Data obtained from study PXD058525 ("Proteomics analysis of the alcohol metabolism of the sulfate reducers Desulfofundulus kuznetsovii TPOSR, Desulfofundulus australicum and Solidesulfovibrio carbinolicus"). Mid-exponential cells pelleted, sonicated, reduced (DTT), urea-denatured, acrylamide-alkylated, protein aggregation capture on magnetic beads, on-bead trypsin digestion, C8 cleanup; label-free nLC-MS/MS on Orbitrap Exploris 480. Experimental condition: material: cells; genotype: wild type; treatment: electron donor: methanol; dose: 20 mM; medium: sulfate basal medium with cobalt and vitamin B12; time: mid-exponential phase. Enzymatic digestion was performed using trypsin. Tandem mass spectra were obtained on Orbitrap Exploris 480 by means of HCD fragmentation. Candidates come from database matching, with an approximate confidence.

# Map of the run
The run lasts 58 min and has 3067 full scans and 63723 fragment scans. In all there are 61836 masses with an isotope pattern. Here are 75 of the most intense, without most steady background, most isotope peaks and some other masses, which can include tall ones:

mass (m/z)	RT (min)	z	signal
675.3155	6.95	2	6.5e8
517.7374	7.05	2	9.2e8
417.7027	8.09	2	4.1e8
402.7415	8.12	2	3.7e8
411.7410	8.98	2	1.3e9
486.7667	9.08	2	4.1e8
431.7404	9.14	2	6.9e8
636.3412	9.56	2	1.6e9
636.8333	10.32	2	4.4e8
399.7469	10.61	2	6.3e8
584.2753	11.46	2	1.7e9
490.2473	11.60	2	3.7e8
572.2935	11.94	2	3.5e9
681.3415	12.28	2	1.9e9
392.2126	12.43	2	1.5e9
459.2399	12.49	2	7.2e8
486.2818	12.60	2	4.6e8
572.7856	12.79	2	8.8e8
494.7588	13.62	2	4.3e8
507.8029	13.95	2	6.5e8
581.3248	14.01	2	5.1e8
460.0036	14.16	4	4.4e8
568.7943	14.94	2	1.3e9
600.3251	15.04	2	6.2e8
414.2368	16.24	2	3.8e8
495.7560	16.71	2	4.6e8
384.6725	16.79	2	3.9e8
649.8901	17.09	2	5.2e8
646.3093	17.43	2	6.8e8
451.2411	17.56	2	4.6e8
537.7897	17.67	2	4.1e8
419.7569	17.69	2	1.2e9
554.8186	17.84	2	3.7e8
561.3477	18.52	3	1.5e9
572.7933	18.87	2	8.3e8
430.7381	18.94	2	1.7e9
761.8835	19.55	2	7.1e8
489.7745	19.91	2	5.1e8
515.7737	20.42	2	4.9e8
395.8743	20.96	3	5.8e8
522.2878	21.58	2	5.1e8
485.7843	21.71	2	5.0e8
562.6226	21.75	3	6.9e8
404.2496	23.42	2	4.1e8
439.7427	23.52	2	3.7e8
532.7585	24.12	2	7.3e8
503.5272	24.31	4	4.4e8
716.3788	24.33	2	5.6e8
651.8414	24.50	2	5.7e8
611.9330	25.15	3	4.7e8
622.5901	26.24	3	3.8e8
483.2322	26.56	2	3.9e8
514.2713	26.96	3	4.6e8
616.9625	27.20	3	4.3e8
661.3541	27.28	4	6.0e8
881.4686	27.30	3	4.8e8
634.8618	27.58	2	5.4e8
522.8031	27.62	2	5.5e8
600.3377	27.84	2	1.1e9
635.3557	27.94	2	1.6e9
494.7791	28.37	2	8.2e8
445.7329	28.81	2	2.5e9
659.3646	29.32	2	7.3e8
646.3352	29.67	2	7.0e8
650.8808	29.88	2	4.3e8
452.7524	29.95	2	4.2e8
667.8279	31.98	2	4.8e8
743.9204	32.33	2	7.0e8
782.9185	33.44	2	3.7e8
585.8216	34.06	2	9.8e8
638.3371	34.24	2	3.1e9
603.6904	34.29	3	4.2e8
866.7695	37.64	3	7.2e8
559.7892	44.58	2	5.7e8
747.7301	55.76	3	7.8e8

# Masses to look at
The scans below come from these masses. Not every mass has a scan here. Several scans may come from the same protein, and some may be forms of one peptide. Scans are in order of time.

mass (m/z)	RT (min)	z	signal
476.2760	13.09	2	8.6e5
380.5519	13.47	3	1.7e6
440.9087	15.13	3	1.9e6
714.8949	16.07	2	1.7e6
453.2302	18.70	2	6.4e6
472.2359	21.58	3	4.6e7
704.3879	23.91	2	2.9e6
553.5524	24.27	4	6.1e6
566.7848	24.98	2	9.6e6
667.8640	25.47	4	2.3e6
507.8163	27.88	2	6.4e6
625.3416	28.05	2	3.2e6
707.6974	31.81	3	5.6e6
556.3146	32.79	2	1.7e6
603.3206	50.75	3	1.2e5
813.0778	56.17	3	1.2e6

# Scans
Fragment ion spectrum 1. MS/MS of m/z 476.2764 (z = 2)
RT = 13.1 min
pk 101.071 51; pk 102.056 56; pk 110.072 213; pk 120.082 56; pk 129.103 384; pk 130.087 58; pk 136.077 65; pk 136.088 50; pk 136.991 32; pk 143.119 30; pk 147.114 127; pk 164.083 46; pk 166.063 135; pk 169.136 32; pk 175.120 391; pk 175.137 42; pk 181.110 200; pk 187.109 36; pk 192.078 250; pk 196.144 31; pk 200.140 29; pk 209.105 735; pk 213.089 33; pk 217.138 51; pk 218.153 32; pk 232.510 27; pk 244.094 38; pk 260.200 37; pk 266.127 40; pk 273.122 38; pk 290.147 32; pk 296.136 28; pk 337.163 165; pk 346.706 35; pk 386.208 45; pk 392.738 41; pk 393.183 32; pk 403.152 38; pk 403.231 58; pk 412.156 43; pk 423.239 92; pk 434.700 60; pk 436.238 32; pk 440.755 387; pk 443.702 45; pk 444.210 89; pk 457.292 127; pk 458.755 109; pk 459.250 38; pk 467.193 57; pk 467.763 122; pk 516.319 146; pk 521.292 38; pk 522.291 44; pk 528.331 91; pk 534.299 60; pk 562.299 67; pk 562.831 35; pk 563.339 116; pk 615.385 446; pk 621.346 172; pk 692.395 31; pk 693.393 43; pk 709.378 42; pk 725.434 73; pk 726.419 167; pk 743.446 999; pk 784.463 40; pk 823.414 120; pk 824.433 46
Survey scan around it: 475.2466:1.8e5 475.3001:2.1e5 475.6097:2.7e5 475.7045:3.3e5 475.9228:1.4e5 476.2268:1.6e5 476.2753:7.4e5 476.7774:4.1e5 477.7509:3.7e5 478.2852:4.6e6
Assignments: 101.071: Imm-Q, 110.072: Imm-H, 175.120: y1, 181.110: a2, 209.105: b2, 266.127: internal HQ, 273.122: y2-17, 290.147: y2, 337.163: b3, 386.208: y3-17, 403.231: y3, 440.755: y7^2+, 467.763: parent-17^2+, 516.319: y4, 615.385: y5, 725.434: y6-18, 726.419: y6-17, 743.446: y6
Peptide: AHQVLLDR
Certainty: firm

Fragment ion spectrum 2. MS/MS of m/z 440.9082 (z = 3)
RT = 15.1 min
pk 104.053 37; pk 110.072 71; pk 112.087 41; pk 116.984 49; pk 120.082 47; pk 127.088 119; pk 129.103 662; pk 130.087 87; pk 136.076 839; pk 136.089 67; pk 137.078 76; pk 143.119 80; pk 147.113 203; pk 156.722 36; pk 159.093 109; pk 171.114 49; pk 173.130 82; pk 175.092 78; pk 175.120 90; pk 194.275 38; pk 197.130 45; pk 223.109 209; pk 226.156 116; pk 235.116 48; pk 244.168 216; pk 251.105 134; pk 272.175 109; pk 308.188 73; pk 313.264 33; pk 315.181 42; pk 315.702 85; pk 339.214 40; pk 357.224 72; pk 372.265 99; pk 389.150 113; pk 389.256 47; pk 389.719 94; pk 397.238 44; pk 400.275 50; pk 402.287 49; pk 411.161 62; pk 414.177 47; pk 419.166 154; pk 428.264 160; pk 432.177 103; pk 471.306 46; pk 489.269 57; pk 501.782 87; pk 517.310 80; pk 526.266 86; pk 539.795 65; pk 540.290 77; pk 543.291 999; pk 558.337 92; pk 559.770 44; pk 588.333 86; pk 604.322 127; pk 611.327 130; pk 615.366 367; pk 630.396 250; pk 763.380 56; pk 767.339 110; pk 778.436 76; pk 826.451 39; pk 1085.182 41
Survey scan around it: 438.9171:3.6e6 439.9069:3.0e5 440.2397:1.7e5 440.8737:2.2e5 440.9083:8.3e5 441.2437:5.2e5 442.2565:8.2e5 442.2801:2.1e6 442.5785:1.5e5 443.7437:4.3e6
Assignments: 112.087: Imm-R-17, 120.082: b2-17^2+, 129.103: y1-18, 130.087: y1-17, 136.076: Imm-Y, 137.078: Imm-Y iso1, 147.113: y1, 159.093: Imm-W, 226.156: y2-18, 244.168: y2, 308.188: y5^2+, 339.214: b3-18, 357.224: b3, 372.265: y3, 389.719: y6^2+, 428.264: b4, 526.266: b5-17, 543.291: b5, 558.337: y4, 615.366: y5, 763.380: b7, 778.436: y6
Peptide: RVTADYGWKPK
Certainty: firm

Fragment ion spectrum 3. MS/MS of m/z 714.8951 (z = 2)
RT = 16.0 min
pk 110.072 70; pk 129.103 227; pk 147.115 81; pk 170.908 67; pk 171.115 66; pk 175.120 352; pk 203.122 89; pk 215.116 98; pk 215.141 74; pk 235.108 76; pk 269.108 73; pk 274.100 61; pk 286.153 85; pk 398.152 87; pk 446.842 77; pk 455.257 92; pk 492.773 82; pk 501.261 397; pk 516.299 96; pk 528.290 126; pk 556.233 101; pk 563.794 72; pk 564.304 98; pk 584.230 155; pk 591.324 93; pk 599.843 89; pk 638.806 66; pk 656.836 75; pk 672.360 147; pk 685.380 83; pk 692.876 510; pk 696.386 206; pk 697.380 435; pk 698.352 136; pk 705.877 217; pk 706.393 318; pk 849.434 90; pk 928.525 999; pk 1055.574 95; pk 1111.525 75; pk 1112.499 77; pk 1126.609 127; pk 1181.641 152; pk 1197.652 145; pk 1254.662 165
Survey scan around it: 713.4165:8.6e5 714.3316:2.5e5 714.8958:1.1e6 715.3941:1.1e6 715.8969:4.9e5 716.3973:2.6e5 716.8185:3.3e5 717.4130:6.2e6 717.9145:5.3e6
Assignments: 175.120: y1, 203.122: a2, 215.116: y2-17, 215.141: internal TL, 286.153: y3-17, 492.773: b9^2+, 501.261: b4, 516.299: y6, 528.290: b10^2+, 591.324: y12-17^2+, 599.843: y12^2+, 928.525: y10, 1055.574: b10, 1126.609: b11, 1181.641: y12-17, 1197.652: b12, 1254.662: b13
Peptide: VMNRPTLTAAAAGR
Certainty: firm

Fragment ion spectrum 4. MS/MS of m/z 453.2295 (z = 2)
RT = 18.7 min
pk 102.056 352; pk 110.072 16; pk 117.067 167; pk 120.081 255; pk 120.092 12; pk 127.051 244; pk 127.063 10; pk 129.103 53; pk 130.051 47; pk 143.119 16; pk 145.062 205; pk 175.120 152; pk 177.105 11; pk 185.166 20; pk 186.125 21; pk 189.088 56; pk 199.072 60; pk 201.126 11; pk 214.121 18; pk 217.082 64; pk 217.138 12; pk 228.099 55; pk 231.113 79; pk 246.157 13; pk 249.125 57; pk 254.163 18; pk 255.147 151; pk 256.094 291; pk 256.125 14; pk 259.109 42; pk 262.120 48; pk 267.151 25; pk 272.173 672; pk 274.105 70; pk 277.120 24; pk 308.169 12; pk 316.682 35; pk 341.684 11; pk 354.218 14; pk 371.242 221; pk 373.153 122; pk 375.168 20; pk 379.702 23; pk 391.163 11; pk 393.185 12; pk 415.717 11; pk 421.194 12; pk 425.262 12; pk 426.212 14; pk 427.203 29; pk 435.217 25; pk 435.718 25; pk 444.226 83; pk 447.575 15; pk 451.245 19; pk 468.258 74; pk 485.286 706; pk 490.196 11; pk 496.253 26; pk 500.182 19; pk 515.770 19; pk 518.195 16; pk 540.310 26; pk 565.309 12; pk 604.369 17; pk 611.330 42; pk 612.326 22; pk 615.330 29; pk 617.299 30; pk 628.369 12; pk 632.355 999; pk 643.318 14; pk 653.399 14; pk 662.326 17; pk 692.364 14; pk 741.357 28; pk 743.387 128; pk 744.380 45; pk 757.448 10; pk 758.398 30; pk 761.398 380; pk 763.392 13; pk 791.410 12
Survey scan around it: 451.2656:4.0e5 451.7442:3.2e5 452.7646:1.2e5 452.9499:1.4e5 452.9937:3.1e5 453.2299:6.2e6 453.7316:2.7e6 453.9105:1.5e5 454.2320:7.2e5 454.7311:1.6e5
Assignments: 102.056: Imm-E, 117.067: a2, 120.081: Imm-F, 127.051: b2-18, 145.062: b2, 175.120: y1, 186.125: internal NV-28, 189.088: internal SE-28, 199.072: internal SE-18, 214.121: internal NV, 217.082: internal SE, 249.125: internal EF-28, 254.163: y2-18, 255.147: y2-17, 256.094: b3-18, 259.109: internal EF-18, 262.120: internal FN, 272.173: y2, 274.105: b3, 277.120: internal EF, 308.169: y5-17^2+, 316.682: y5^2+, 354.218: y3-17, 371.242: y3, 373.153: internal EFN-18, 391.163: internal EFN, 415.717: y7-18^2+, 444.226: parent-18^2+, 468.258: y4-17, 485.286: y4, 518.195: b5-17, 615.330: y5-17, 632.355: y5, 743.387: y6-18, 761.398: y6
Peptide: GSEFNVPR
Certainty: firm

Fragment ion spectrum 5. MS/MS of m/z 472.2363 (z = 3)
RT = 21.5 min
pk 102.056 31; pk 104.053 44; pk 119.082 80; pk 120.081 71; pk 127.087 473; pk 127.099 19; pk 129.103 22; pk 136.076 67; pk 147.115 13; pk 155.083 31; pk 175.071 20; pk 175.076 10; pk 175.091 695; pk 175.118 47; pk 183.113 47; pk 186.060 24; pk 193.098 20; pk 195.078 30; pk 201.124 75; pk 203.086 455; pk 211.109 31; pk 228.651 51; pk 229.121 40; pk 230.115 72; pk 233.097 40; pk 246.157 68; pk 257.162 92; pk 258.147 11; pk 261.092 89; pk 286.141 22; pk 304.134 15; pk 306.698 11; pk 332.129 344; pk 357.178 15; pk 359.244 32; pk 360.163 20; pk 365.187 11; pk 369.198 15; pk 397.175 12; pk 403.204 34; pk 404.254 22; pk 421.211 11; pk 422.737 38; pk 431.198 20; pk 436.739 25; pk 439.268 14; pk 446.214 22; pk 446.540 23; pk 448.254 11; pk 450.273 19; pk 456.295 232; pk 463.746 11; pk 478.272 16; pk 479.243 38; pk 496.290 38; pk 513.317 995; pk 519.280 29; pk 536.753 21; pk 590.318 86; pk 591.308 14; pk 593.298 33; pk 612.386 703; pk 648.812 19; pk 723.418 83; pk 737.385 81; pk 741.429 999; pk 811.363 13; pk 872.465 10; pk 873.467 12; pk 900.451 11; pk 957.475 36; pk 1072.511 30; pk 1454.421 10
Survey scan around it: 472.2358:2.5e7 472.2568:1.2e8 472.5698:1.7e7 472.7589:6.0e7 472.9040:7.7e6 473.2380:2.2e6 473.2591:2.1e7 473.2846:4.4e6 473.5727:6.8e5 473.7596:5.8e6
Assignments: no assignments
Peptide: no peptide assigned
Some peaks fit a peptide that may have been co-isolated: AMEVGPLAR (2+), giving 175.118: y1, 203.086: b2, 246.157: y2, 332.129: b3, 431.198: b4, 456.295: y4, 513.317: y5, 612.386: y6, 741.429: y7, 872.465: y8

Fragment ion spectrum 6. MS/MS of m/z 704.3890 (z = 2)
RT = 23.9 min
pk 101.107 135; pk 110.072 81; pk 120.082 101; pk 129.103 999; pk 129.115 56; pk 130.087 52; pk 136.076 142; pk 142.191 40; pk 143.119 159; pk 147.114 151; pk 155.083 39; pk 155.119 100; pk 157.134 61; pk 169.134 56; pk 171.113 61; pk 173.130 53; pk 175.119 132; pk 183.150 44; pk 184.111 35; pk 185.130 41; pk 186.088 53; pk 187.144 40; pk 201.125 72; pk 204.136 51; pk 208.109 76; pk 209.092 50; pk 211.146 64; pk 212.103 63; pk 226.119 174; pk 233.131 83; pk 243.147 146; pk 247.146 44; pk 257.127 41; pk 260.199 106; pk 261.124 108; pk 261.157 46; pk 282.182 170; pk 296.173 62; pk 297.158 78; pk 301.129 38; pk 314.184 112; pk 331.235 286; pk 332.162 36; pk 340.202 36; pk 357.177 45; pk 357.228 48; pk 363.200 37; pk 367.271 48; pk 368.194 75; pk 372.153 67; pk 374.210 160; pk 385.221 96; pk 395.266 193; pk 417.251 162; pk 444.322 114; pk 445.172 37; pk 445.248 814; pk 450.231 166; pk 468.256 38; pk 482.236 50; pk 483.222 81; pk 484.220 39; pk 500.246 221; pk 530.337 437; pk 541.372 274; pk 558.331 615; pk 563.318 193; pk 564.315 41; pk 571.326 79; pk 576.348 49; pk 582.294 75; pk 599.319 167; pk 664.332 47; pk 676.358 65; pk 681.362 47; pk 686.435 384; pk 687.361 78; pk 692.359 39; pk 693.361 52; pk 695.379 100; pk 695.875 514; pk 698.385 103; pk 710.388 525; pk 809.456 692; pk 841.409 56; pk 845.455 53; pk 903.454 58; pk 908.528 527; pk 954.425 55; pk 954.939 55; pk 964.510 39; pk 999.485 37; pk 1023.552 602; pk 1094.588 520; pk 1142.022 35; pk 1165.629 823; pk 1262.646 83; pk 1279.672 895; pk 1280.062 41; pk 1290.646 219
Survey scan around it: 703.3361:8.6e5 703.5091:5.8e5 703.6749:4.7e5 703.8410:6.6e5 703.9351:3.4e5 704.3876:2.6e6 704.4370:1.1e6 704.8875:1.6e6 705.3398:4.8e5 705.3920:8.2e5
Assignments: 101.107: a1, 120.082: Imm-F, 129.115: Imm-R, 173.130: internal LS-28, 175.119: y1, 186.088: internal NA, 201.125: internal LS, 226.119: b2-17, 243.147: b2, 247.146: internal VF, 257.127: internal NAA, 296.173: b3-18, 297.158: b3-17, 314.184: b3, 357.177: internal AADV, 357.228: a4, 363.200: y3, 368.194: b4-17, 372.153: internal NAAD, 385.221: b4, 450.231: y4, 482.236: b5-18, 483.222: b5-17, 500.246: b5, 563.318: y5, 571.326: a6, 582.294: b6-17, 599.319: b6, 681.362: b7-17, 693.361: y6-17, 695.379: parent-18^2+, 695.875: parent-17^2+, 698.385: b7, 710.388: y6, 809.456: y7, 845.455: b8, 908.528: y8, 1023.552: y9, 1094.588: y10, 1165.629: y11, 1262.646: y12-17, 1279.672: y12
Peptide: KNAADVVFLSTSR
Certainty: firm

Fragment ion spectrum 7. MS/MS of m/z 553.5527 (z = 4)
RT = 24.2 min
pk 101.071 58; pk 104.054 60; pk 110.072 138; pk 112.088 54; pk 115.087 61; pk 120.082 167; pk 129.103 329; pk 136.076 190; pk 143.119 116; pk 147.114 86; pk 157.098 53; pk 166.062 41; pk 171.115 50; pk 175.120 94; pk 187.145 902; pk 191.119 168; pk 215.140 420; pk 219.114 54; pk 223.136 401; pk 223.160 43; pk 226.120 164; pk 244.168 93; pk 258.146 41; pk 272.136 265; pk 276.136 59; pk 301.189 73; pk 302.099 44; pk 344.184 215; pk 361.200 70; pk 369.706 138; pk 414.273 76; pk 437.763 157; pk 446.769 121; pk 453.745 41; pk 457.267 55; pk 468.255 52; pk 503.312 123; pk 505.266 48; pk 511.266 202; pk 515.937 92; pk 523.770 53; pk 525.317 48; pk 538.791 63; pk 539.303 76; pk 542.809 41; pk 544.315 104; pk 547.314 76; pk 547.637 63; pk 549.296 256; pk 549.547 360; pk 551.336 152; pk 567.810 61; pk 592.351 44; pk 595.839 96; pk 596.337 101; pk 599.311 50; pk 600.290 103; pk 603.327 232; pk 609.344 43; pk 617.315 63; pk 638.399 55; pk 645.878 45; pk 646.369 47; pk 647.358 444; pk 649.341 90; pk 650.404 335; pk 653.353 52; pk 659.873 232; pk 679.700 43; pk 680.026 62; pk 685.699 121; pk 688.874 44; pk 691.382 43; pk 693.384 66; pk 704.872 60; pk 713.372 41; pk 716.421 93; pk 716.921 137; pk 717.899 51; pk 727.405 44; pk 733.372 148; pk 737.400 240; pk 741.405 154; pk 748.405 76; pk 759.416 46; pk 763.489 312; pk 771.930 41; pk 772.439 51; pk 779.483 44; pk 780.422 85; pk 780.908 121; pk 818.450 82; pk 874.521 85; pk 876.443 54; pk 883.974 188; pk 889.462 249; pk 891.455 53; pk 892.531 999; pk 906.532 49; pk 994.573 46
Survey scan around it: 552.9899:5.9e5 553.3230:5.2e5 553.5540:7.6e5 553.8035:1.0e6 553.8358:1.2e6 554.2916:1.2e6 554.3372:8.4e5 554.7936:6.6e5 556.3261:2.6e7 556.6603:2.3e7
Assignments: 112.088: Imm-R-17, 136.076: Imm-Y, 175.120: y1, 223.136: y3^2+, 226.120: b4-17^2+, 272.136: b2, 361.200: b6-17^2+, 369.706: b6^2+, 453.745: b8^2+, 468.255: b4, 511.266: b9^2+, 539.303: y9^2+, 549.296: parent-17^4+, 549.547: parent-17^4+ iso1, 567.810: b10^2+, 595.839: y10^2+, 596.337: y10^2+ iso1, 599.311: y5-18, 600.290: y5-17, 603.327: b11^2+, 617.315: y5, 647.358: y17^3+, 653.353: y11^2+, 659.873: b12^2+, 679.700: b18^3+, 685.699: y18^3+, 688.874: y12^2+, 713.372: y6-17, 737.400: y13^2+, 741.405: b13^2+, 876.443: y7-17, 883.974: b16^2+, 889.462: b8-17
Peptide: RDPVNRPADLAIYIGDNRR
Certainty: firm

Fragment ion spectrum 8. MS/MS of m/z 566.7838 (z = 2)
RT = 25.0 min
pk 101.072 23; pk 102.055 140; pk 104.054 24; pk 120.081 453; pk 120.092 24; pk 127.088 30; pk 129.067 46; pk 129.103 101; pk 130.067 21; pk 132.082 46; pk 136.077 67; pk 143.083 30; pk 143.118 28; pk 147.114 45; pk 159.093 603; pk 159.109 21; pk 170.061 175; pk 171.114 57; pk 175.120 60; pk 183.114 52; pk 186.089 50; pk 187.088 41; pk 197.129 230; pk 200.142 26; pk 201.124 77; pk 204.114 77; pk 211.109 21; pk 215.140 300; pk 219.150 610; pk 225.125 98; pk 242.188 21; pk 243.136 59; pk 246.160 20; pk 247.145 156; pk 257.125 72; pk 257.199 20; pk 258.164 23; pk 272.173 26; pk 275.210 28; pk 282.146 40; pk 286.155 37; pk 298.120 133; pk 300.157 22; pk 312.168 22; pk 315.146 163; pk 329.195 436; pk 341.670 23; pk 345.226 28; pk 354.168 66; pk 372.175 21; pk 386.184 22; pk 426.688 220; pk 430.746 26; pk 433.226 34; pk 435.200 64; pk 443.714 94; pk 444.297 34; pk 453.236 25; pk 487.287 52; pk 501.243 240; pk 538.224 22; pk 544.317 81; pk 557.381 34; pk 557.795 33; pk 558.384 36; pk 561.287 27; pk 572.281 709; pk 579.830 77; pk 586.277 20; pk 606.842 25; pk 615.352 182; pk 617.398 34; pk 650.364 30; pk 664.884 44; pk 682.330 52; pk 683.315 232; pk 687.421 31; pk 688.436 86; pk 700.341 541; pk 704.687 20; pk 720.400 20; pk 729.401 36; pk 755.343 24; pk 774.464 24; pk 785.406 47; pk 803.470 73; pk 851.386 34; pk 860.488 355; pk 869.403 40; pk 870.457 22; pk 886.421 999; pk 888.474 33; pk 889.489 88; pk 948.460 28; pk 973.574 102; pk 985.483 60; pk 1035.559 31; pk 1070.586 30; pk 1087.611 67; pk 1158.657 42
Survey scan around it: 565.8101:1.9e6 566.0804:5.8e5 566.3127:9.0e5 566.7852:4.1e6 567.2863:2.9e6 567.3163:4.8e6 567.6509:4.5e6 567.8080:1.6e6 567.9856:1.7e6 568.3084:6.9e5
Assignments: 101.072: Imm-Q, 120.081: Imm-F, 129.067: internal AG, 159.093: Imm-W, 175.120: y1, 219.150: a2, 247.145: b2, 257.125: internal QAG, 272.173: y2, 286.155: internal VW, 312.168: y3-17, 315.146: internal WQ, 329.195: y3, 341.670: y7-18^2+, 386.184: internal WQA, 433.226: b3, 435.200: y8-17^2+, 443.714: y8^2+, 501.243: y5, 561.287: b4, 572.281: y6, 682.330: y7-18, 683.315: y7-17, 700.341: y7, 869.403: y8-17, 886.421: y8, 985.483: y9
Peptide: FVWQAGDGPR
Certainty: firm
Likely co-fragmented peptide: EIEVAANLGDATQLKK (3+), giving 147.114: y1, 243.136: b2, 275.210: y2, 372.175: b3, 617.398: y5, 688.436: y6, 803.470: y7, 860.488: y8, 973.574: y9, 1087.611: y10, 1158.657: y11

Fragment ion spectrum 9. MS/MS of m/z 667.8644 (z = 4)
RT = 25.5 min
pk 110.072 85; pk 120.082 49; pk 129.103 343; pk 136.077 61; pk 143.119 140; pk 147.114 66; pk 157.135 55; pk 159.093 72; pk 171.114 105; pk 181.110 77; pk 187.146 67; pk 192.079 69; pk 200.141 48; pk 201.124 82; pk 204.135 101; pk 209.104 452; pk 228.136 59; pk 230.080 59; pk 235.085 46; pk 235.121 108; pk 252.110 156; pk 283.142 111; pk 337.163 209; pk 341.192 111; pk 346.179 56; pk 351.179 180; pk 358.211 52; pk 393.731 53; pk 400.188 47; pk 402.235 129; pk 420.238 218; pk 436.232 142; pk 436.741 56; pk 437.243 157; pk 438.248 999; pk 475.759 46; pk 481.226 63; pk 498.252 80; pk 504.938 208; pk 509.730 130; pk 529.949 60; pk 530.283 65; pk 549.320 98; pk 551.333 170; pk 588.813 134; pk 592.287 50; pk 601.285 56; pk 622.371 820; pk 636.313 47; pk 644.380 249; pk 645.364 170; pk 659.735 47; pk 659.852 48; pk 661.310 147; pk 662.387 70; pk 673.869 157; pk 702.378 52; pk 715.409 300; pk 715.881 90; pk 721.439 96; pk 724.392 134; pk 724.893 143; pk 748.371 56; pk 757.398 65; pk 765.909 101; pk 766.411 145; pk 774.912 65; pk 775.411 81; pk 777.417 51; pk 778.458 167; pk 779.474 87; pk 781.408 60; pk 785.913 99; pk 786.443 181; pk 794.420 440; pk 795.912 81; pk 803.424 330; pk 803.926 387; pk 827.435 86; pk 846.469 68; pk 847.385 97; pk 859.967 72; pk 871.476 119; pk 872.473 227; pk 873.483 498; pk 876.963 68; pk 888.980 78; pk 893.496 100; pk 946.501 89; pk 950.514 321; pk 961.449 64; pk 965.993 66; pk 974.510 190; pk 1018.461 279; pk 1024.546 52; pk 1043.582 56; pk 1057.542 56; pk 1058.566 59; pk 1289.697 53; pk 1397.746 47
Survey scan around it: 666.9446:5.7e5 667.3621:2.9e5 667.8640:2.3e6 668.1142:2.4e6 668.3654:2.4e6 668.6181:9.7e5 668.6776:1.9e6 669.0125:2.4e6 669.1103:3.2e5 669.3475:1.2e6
Assignments: 110.072: Imm-H, 129.103: y1-18, 143.119: internal LG-28, 147.114: y1, 171.114: internal LG, 181.110: a2, 200.141: internal QV-28, 204.135: y2, 209.104: b2, 228.136: internal QV, 230.080: internal GDG, 235.121: internal PH, 337.163: b3, 341.192: y3, 420.238: y4-18, 436.232: b4, 438.248: y4, 475.759: y10^2+, 549.320: b5, 551.333: y5, 588.813: b10^2+, 622.371: y6, 644.380: b6-18, 645.364: b11^2+, 662.387: b6, 673.869: b12^2+, 715.881: b13-17^2+, 721.439: y7, 724.392: b13^2+, 724.893: b13^2+ iso1, 765.909: b14-18^2+, 766.411: b14-17^2+, 774.912: b14^2+, 775.411: b14^2+ iso1, 777.417: b7, 778.458: y8, 794.420: b15-18^2+, 803.424: b15^2+, 803.926: y17^2+, 859.967: b16^2+, 893.496: y9, 946.501: y19^2+, 950.514: y10, 965.993: b19-17^2+, 974.510: b19^2+, 1289.697: b11
Peptide: AHQVLLDRENLGTTGIGDGVAIPHGK
Certainty: firm

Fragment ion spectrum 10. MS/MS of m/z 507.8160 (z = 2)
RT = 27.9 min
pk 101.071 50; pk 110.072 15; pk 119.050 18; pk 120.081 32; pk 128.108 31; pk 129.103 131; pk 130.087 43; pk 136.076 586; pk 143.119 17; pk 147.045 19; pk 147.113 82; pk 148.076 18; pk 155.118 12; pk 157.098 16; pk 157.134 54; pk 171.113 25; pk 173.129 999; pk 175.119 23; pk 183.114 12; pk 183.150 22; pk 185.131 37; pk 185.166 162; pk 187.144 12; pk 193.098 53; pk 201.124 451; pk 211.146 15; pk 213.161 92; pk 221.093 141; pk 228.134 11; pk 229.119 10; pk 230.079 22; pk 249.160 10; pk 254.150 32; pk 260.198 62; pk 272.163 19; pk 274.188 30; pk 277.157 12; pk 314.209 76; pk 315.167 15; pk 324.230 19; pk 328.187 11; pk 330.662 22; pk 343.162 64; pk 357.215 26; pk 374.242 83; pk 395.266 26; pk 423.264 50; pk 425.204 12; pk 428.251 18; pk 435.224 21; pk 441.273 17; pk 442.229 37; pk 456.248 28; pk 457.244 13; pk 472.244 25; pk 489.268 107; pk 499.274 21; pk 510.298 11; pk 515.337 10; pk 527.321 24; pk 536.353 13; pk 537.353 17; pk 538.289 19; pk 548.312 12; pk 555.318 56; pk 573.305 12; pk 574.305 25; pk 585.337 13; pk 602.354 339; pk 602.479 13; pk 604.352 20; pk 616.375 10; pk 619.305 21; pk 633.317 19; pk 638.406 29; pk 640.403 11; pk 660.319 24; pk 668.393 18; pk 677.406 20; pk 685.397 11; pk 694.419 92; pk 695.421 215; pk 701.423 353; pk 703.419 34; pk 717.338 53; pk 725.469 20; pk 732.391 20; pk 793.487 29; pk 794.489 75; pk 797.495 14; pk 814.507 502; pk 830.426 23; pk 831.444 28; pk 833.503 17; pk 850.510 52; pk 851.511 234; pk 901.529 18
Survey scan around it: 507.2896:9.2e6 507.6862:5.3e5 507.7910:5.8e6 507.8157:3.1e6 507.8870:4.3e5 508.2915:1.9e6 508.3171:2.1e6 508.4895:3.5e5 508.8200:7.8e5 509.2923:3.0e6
Assignments: 129.103: y1-18, 130.087: y1-17, 147.113: y1, 173.129: a2, 183.114: b2-18, 185.166: internal VI-28, 201.124: b2, 213.161: internal VI, 228.134: internal NL, 229.119: internal LD, 230.079: internal DN, 260.198: y2, 314.209: b3, 328.187: internal VLD, 343.162: internal LDN, 357.215: y3-17, 374.242: y3, 395.266: b4-18, 441.273: internal IVLD, 442.229: internal VLDN, 456.248: internal LDNL, 472.244: y4-17, 489.268: y4, 602.354: y5, 701.423: y6, 814.507: y7, 850.510: b8-18
Peptide: TVIVLDNLK
Certainty: firm

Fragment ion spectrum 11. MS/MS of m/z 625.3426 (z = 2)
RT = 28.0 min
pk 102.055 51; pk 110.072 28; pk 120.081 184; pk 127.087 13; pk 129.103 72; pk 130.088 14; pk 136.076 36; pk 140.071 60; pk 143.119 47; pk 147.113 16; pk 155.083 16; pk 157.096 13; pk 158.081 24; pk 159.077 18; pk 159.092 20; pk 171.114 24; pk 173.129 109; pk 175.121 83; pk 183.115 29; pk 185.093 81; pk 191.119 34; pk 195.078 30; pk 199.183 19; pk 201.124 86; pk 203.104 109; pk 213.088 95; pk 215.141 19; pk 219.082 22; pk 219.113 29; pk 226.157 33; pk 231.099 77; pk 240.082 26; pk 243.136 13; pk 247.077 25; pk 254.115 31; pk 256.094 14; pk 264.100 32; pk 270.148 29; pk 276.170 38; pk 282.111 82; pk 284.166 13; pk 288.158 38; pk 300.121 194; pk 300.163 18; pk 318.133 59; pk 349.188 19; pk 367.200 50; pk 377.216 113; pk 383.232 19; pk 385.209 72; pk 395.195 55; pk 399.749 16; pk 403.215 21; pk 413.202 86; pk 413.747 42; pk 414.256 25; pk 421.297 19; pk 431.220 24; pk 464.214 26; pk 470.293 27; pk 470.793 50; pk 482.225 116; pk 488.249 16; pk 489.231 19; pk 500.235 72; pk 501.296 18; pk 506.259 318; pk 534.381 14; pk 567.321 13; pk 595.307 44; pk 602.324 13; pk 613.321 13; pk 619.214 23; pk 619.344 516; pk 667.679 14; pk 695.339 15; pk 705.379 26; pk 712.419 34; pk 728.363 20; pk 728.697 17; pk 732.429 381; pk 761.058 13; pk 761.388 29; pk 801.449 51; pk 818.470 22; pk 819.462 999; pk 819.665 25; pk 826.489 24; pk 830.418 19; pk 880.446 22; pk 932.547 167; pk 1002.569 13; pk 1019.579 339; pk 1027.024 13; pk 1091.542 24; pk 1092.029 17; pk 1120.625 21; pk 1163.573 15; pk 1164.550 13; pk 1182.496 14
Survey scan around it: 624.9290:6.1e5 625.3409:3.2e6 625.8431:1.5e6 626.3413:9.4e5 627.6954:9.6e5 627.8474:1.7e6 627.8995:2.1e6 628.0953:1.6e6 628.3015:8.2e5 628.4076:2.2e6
Assignments: 102.055: a1, 173.129: internal SL-28, 175.121: y1, 183.115: internal SL-18, 201.124: internal SL, 203.104: a2, 213.088: b2-18, 215.141: internal LE-28, 231.099: b2, 243.136: internal LE, 270.148: internal SLS-18, 276.170: y2, 288.158: internal SLS, 300.121: b3-18, 318.133: b3, 377.216: y3, 413.202: b4-18, 431.220: b4, 488.249: y4-18, 489.231: y4-17, 500.235: b5-18, 506.259: y4, 602.324: y5-17, 613.321: b6-18, 619.344: y5, 732.429: y6, 801.449: y7-18, 819.462: y7, 932.547: y8, 1019.579: y9, 1120.625: y10
Peptide: ETSLSLLETTR
Certainty: firm

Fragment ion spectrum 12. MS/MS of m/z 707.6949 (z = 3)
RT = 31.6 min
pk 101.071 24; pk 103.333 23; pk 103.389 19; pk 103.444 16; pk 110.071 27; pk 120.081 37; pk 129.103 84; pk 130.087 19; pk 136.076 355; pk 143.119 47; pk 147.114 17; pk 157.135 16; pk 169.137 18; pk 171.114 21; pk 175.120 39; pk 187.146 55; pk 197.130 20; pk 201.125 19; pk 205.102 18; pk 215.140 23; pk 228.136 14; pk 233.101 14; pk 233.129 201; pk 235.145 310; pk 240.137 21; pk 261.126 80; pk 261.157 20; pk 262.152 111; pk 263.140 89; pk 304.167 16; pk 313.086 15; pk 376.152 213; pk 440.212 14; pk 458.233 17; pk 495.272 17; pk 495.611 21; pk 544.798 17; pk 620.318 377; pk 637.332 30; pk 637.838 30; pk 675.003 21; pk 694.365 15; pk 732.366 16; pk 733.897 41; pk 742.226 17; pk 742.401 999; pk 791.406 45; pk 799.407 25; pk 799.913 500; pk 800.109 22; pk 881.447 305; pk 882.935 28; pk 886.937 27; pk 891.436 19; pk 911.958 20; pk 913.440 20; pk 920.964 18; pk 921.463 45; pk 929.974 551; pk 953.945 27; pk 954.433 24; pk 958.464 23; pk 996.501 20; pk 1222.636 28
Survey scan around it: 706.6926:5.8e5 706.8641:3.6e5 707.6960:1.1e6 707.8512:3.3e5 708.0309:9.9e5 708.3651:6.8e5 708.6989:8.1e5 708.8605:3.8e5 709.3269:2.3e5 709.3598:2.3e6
Assignments: 136.076: Imm-Y, 143.119: internal IG-28, 171.114: internal IG, 175.120: y1, 228.136: internal IN, 233.129: internal YP-28, 235.145: a2, 261.126: internal YP, 262.152: y2, 263.140: b2, 376.152: internal PYD, 620.318: y16^3+, 637.332: y11^2+, 637.838: y11^2+ iso1, 742.401: y13^2+, 791.406: y14-17^2+, 799.913: y14^2+, 881.447: y15^2+, 920.964: y16-18^2+, 921.463: b16-18^2+, 929.974: y16^2+, 958.464: y8-17
Peptide: VYPYDPINAIGLREEESR
Certainty: good

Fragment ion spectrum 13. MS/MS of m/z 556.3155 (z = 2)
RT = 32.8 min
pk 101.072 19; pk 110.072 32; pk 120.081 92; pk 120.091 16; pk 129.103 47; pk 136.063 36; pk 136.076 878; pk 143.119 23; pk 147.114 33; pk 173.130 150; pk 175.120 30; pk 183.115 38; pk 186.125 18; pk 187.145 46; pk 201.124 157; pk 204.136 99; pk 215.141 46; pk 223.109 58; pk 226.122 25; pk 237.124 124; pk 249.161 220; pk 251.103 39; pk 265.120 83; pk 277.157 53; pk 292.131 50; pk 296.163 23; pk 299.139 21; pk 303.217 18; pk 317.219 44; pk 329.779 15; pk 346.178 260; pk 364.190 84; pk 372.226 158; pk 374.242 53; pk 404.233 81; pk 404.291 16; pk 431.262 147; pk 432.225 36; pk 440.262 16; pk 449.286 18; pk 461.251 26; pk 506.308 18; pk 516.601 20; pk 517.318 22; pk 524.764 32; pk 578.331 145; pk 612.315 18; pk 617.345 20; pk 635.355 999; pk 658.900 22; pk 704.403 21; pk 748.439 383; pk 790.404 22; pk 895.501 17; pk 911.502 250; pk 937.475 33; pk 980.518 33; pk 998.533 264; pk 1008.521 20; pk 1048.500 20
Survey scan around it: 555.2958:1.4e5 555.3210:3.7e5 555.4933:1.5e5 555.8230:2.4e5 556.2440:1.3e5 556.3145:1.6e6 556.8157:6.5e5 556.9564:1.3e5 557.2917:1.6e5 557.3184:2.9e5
Assignments: 120.081: Imm-F, 129.103: y1-18, 136.076: Imm-Y, 147.114: y1, 173.130: a2, 183.115: b2-18, 186.125: y2-18, 201.124: b2, 204.136: y2, 223.109: internal SY-28, 249.161: internal YI-28, 251.103: internal SY, 277.157: internal YI, 317.219: y3, 346.178: b3-18, 364.190: b3, 374.242: y4, 431.262: y5, 578.331: y6, 635.355: y7, 748.439: y8, 911.502: y9, 980.518: y10-18, 998.533: y10
Peptide: LSYIGFGGLGK
Certainty: firm

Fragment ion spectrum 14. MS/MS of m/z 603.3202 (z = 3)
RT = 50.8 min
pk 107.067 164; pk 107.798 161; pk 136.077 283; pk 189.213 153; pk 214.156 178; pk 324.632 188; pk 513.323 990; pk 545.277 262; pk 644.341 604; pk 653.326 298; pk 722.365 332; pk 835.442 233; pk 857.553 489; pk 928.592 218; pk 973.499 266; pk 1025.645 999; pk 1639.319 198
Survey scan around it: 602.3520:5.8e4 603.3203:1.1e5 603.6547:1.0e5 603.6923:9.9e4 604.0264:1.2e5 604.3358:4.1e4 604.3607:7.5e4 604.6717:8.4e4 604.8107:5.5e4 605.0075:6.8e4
Assignments: 545.277: b5, 644.341: b6, 722.365: y5, 835.442: y6, 973.499: b9
Peptide: RSAETVLTDLFDWVR
Certainty: good

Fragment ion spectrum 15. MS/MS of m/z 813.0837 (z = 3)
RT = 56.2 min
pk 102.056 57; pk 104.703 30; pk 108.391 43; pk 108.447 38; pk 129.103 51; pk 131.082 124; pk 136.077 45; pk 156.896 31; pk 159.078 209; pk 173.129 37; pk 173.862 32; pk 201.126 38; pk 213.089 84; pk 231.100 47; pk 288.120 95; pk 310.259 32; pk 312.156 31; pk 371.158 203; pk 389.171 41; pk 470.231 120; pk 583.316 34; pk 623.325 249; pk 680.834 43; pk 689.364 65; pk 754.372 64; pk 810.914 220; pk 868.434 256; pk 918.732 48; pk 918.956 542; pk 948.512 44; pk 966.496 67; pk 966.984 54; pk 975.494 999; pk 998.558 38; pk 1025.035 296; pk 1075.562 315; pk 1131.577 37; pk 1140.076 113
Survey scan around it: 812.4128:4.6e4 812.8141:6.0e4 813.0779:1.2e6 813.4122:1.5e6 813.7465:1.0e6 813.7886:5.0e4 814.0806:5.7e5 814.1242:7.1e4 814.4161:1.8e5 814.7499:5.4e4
Assignments: 102.056: Imm-E, 131.082: a2, 159.078: b2, 173.129: internal TV-28, 201.126: internal TV, 213.089: internal ET-18, 231.100: internal ET, 288.120: b3, 371.158: b4-18, 389.171: b4, 470.231: b5-18, 583.316: b6-18, 623.325: y10^2+, 680.834: y11^2+, 689.364: y6, 754.372: y12^2+, 810.914: y13^2+, 868.434: y14^2+, 918.956: y15^2+, 966.496: y16-18^2+, 966.984: y16-17^2+, 975.494: y16^2+, 1025.035: y17^2+, 1075.562: y18^2+, 1131.577: y19-17^2+, 1140.076: y19^2+
Peptide: SAETVLTDLFDWVRDNEASLR
Certainty: good

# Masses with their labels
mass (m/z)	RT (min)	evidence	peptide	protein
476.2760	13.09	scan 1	AHQVLLDR	PTS fructose transporter subunit IIA (A0A4P6HL22)
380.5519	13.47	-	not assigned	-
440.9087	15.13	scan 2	RVTADYGWKPK	3-beta hydroxysteroid dehydrogenase (A0A4P6HIW9)
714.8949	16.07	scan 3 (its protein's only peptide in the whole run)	VMNRPTLTAAAAGR	Chemotaxis protein CheC (A0A4P6HUM5) (rests on one peptide)
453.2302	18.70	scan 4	GSEFNVPR	3-beta hydroxysteroid dehydrogenase (A0A4P6HIW9)
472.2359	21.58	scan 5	not assigned	-
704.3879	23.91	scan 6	KNAADVVFLSTSR	3-beta hydroxysteroid dehydrogenase (A0A4P6HIW9)
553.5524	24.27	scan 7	RDPVNRPADLAIYIGDNRR	3-beta hydroxysteroid dehydrogenase (A0A4P6HIW9)
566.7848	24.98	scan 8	FVWQAGDGPR	3-beta hydroxysteroid dehydrogenase (A0A4P6HIW9)
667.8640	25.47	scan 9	AHQVLLDRENLGTTGIGDGVAIPHGK	PTS fructose transporter subunit IIA (A0A4P6HL22)
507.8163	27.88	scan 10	TVIVLDNLK	3-beta hydroxysteroid dehydrogenase (A0A4P6HIW9)
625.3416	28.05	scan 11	ETSLSLLETTR	3-beta hydroxysteroid dehydrogenase (A0A4P6HIW9)
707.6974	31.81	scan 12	VYPYDPINAIGLREEESR	3-beta hydroxysteroid dehydrogenase (A0A4P6HIW9)
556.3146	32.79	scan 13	LSYIGFGGLGK	3-beta hydroxysteroid dehydrogenase (A0A4P6HIW9)
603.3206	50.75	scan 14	RSAETVLTDLFDWVR	3-beta hydroxysteroid dehydrogenase (A0A4P6HIW9)
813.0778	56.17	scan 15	SAETVLTDLFDWVRDNEASLR	3-beta hydroxysteroid dehydrogenase (A0A4P6HIW9)

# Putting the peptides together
- Scans 1 and 9: 2 peptides of PTS fructose transporter subunit IIA (C3Y92_11940, A0A4P6HL22, Solidesulfovibrio carbinolicus). These scans cover residues 44-69 of its 149 residues.
- Scans 2, 4, 6, 7, 8, 10, 11, 12, 13, 14 and 15: 11 peptides of 3-beta hydroxysteroid dehydrogenase (C3Y92_03595, A0A4P6HIW9, Solidesulfovibrio carbinolicus). These scans cover residues 29-37, 40-47, 112-152, 229-239, 276-286 and 300-350 of its 355 residues.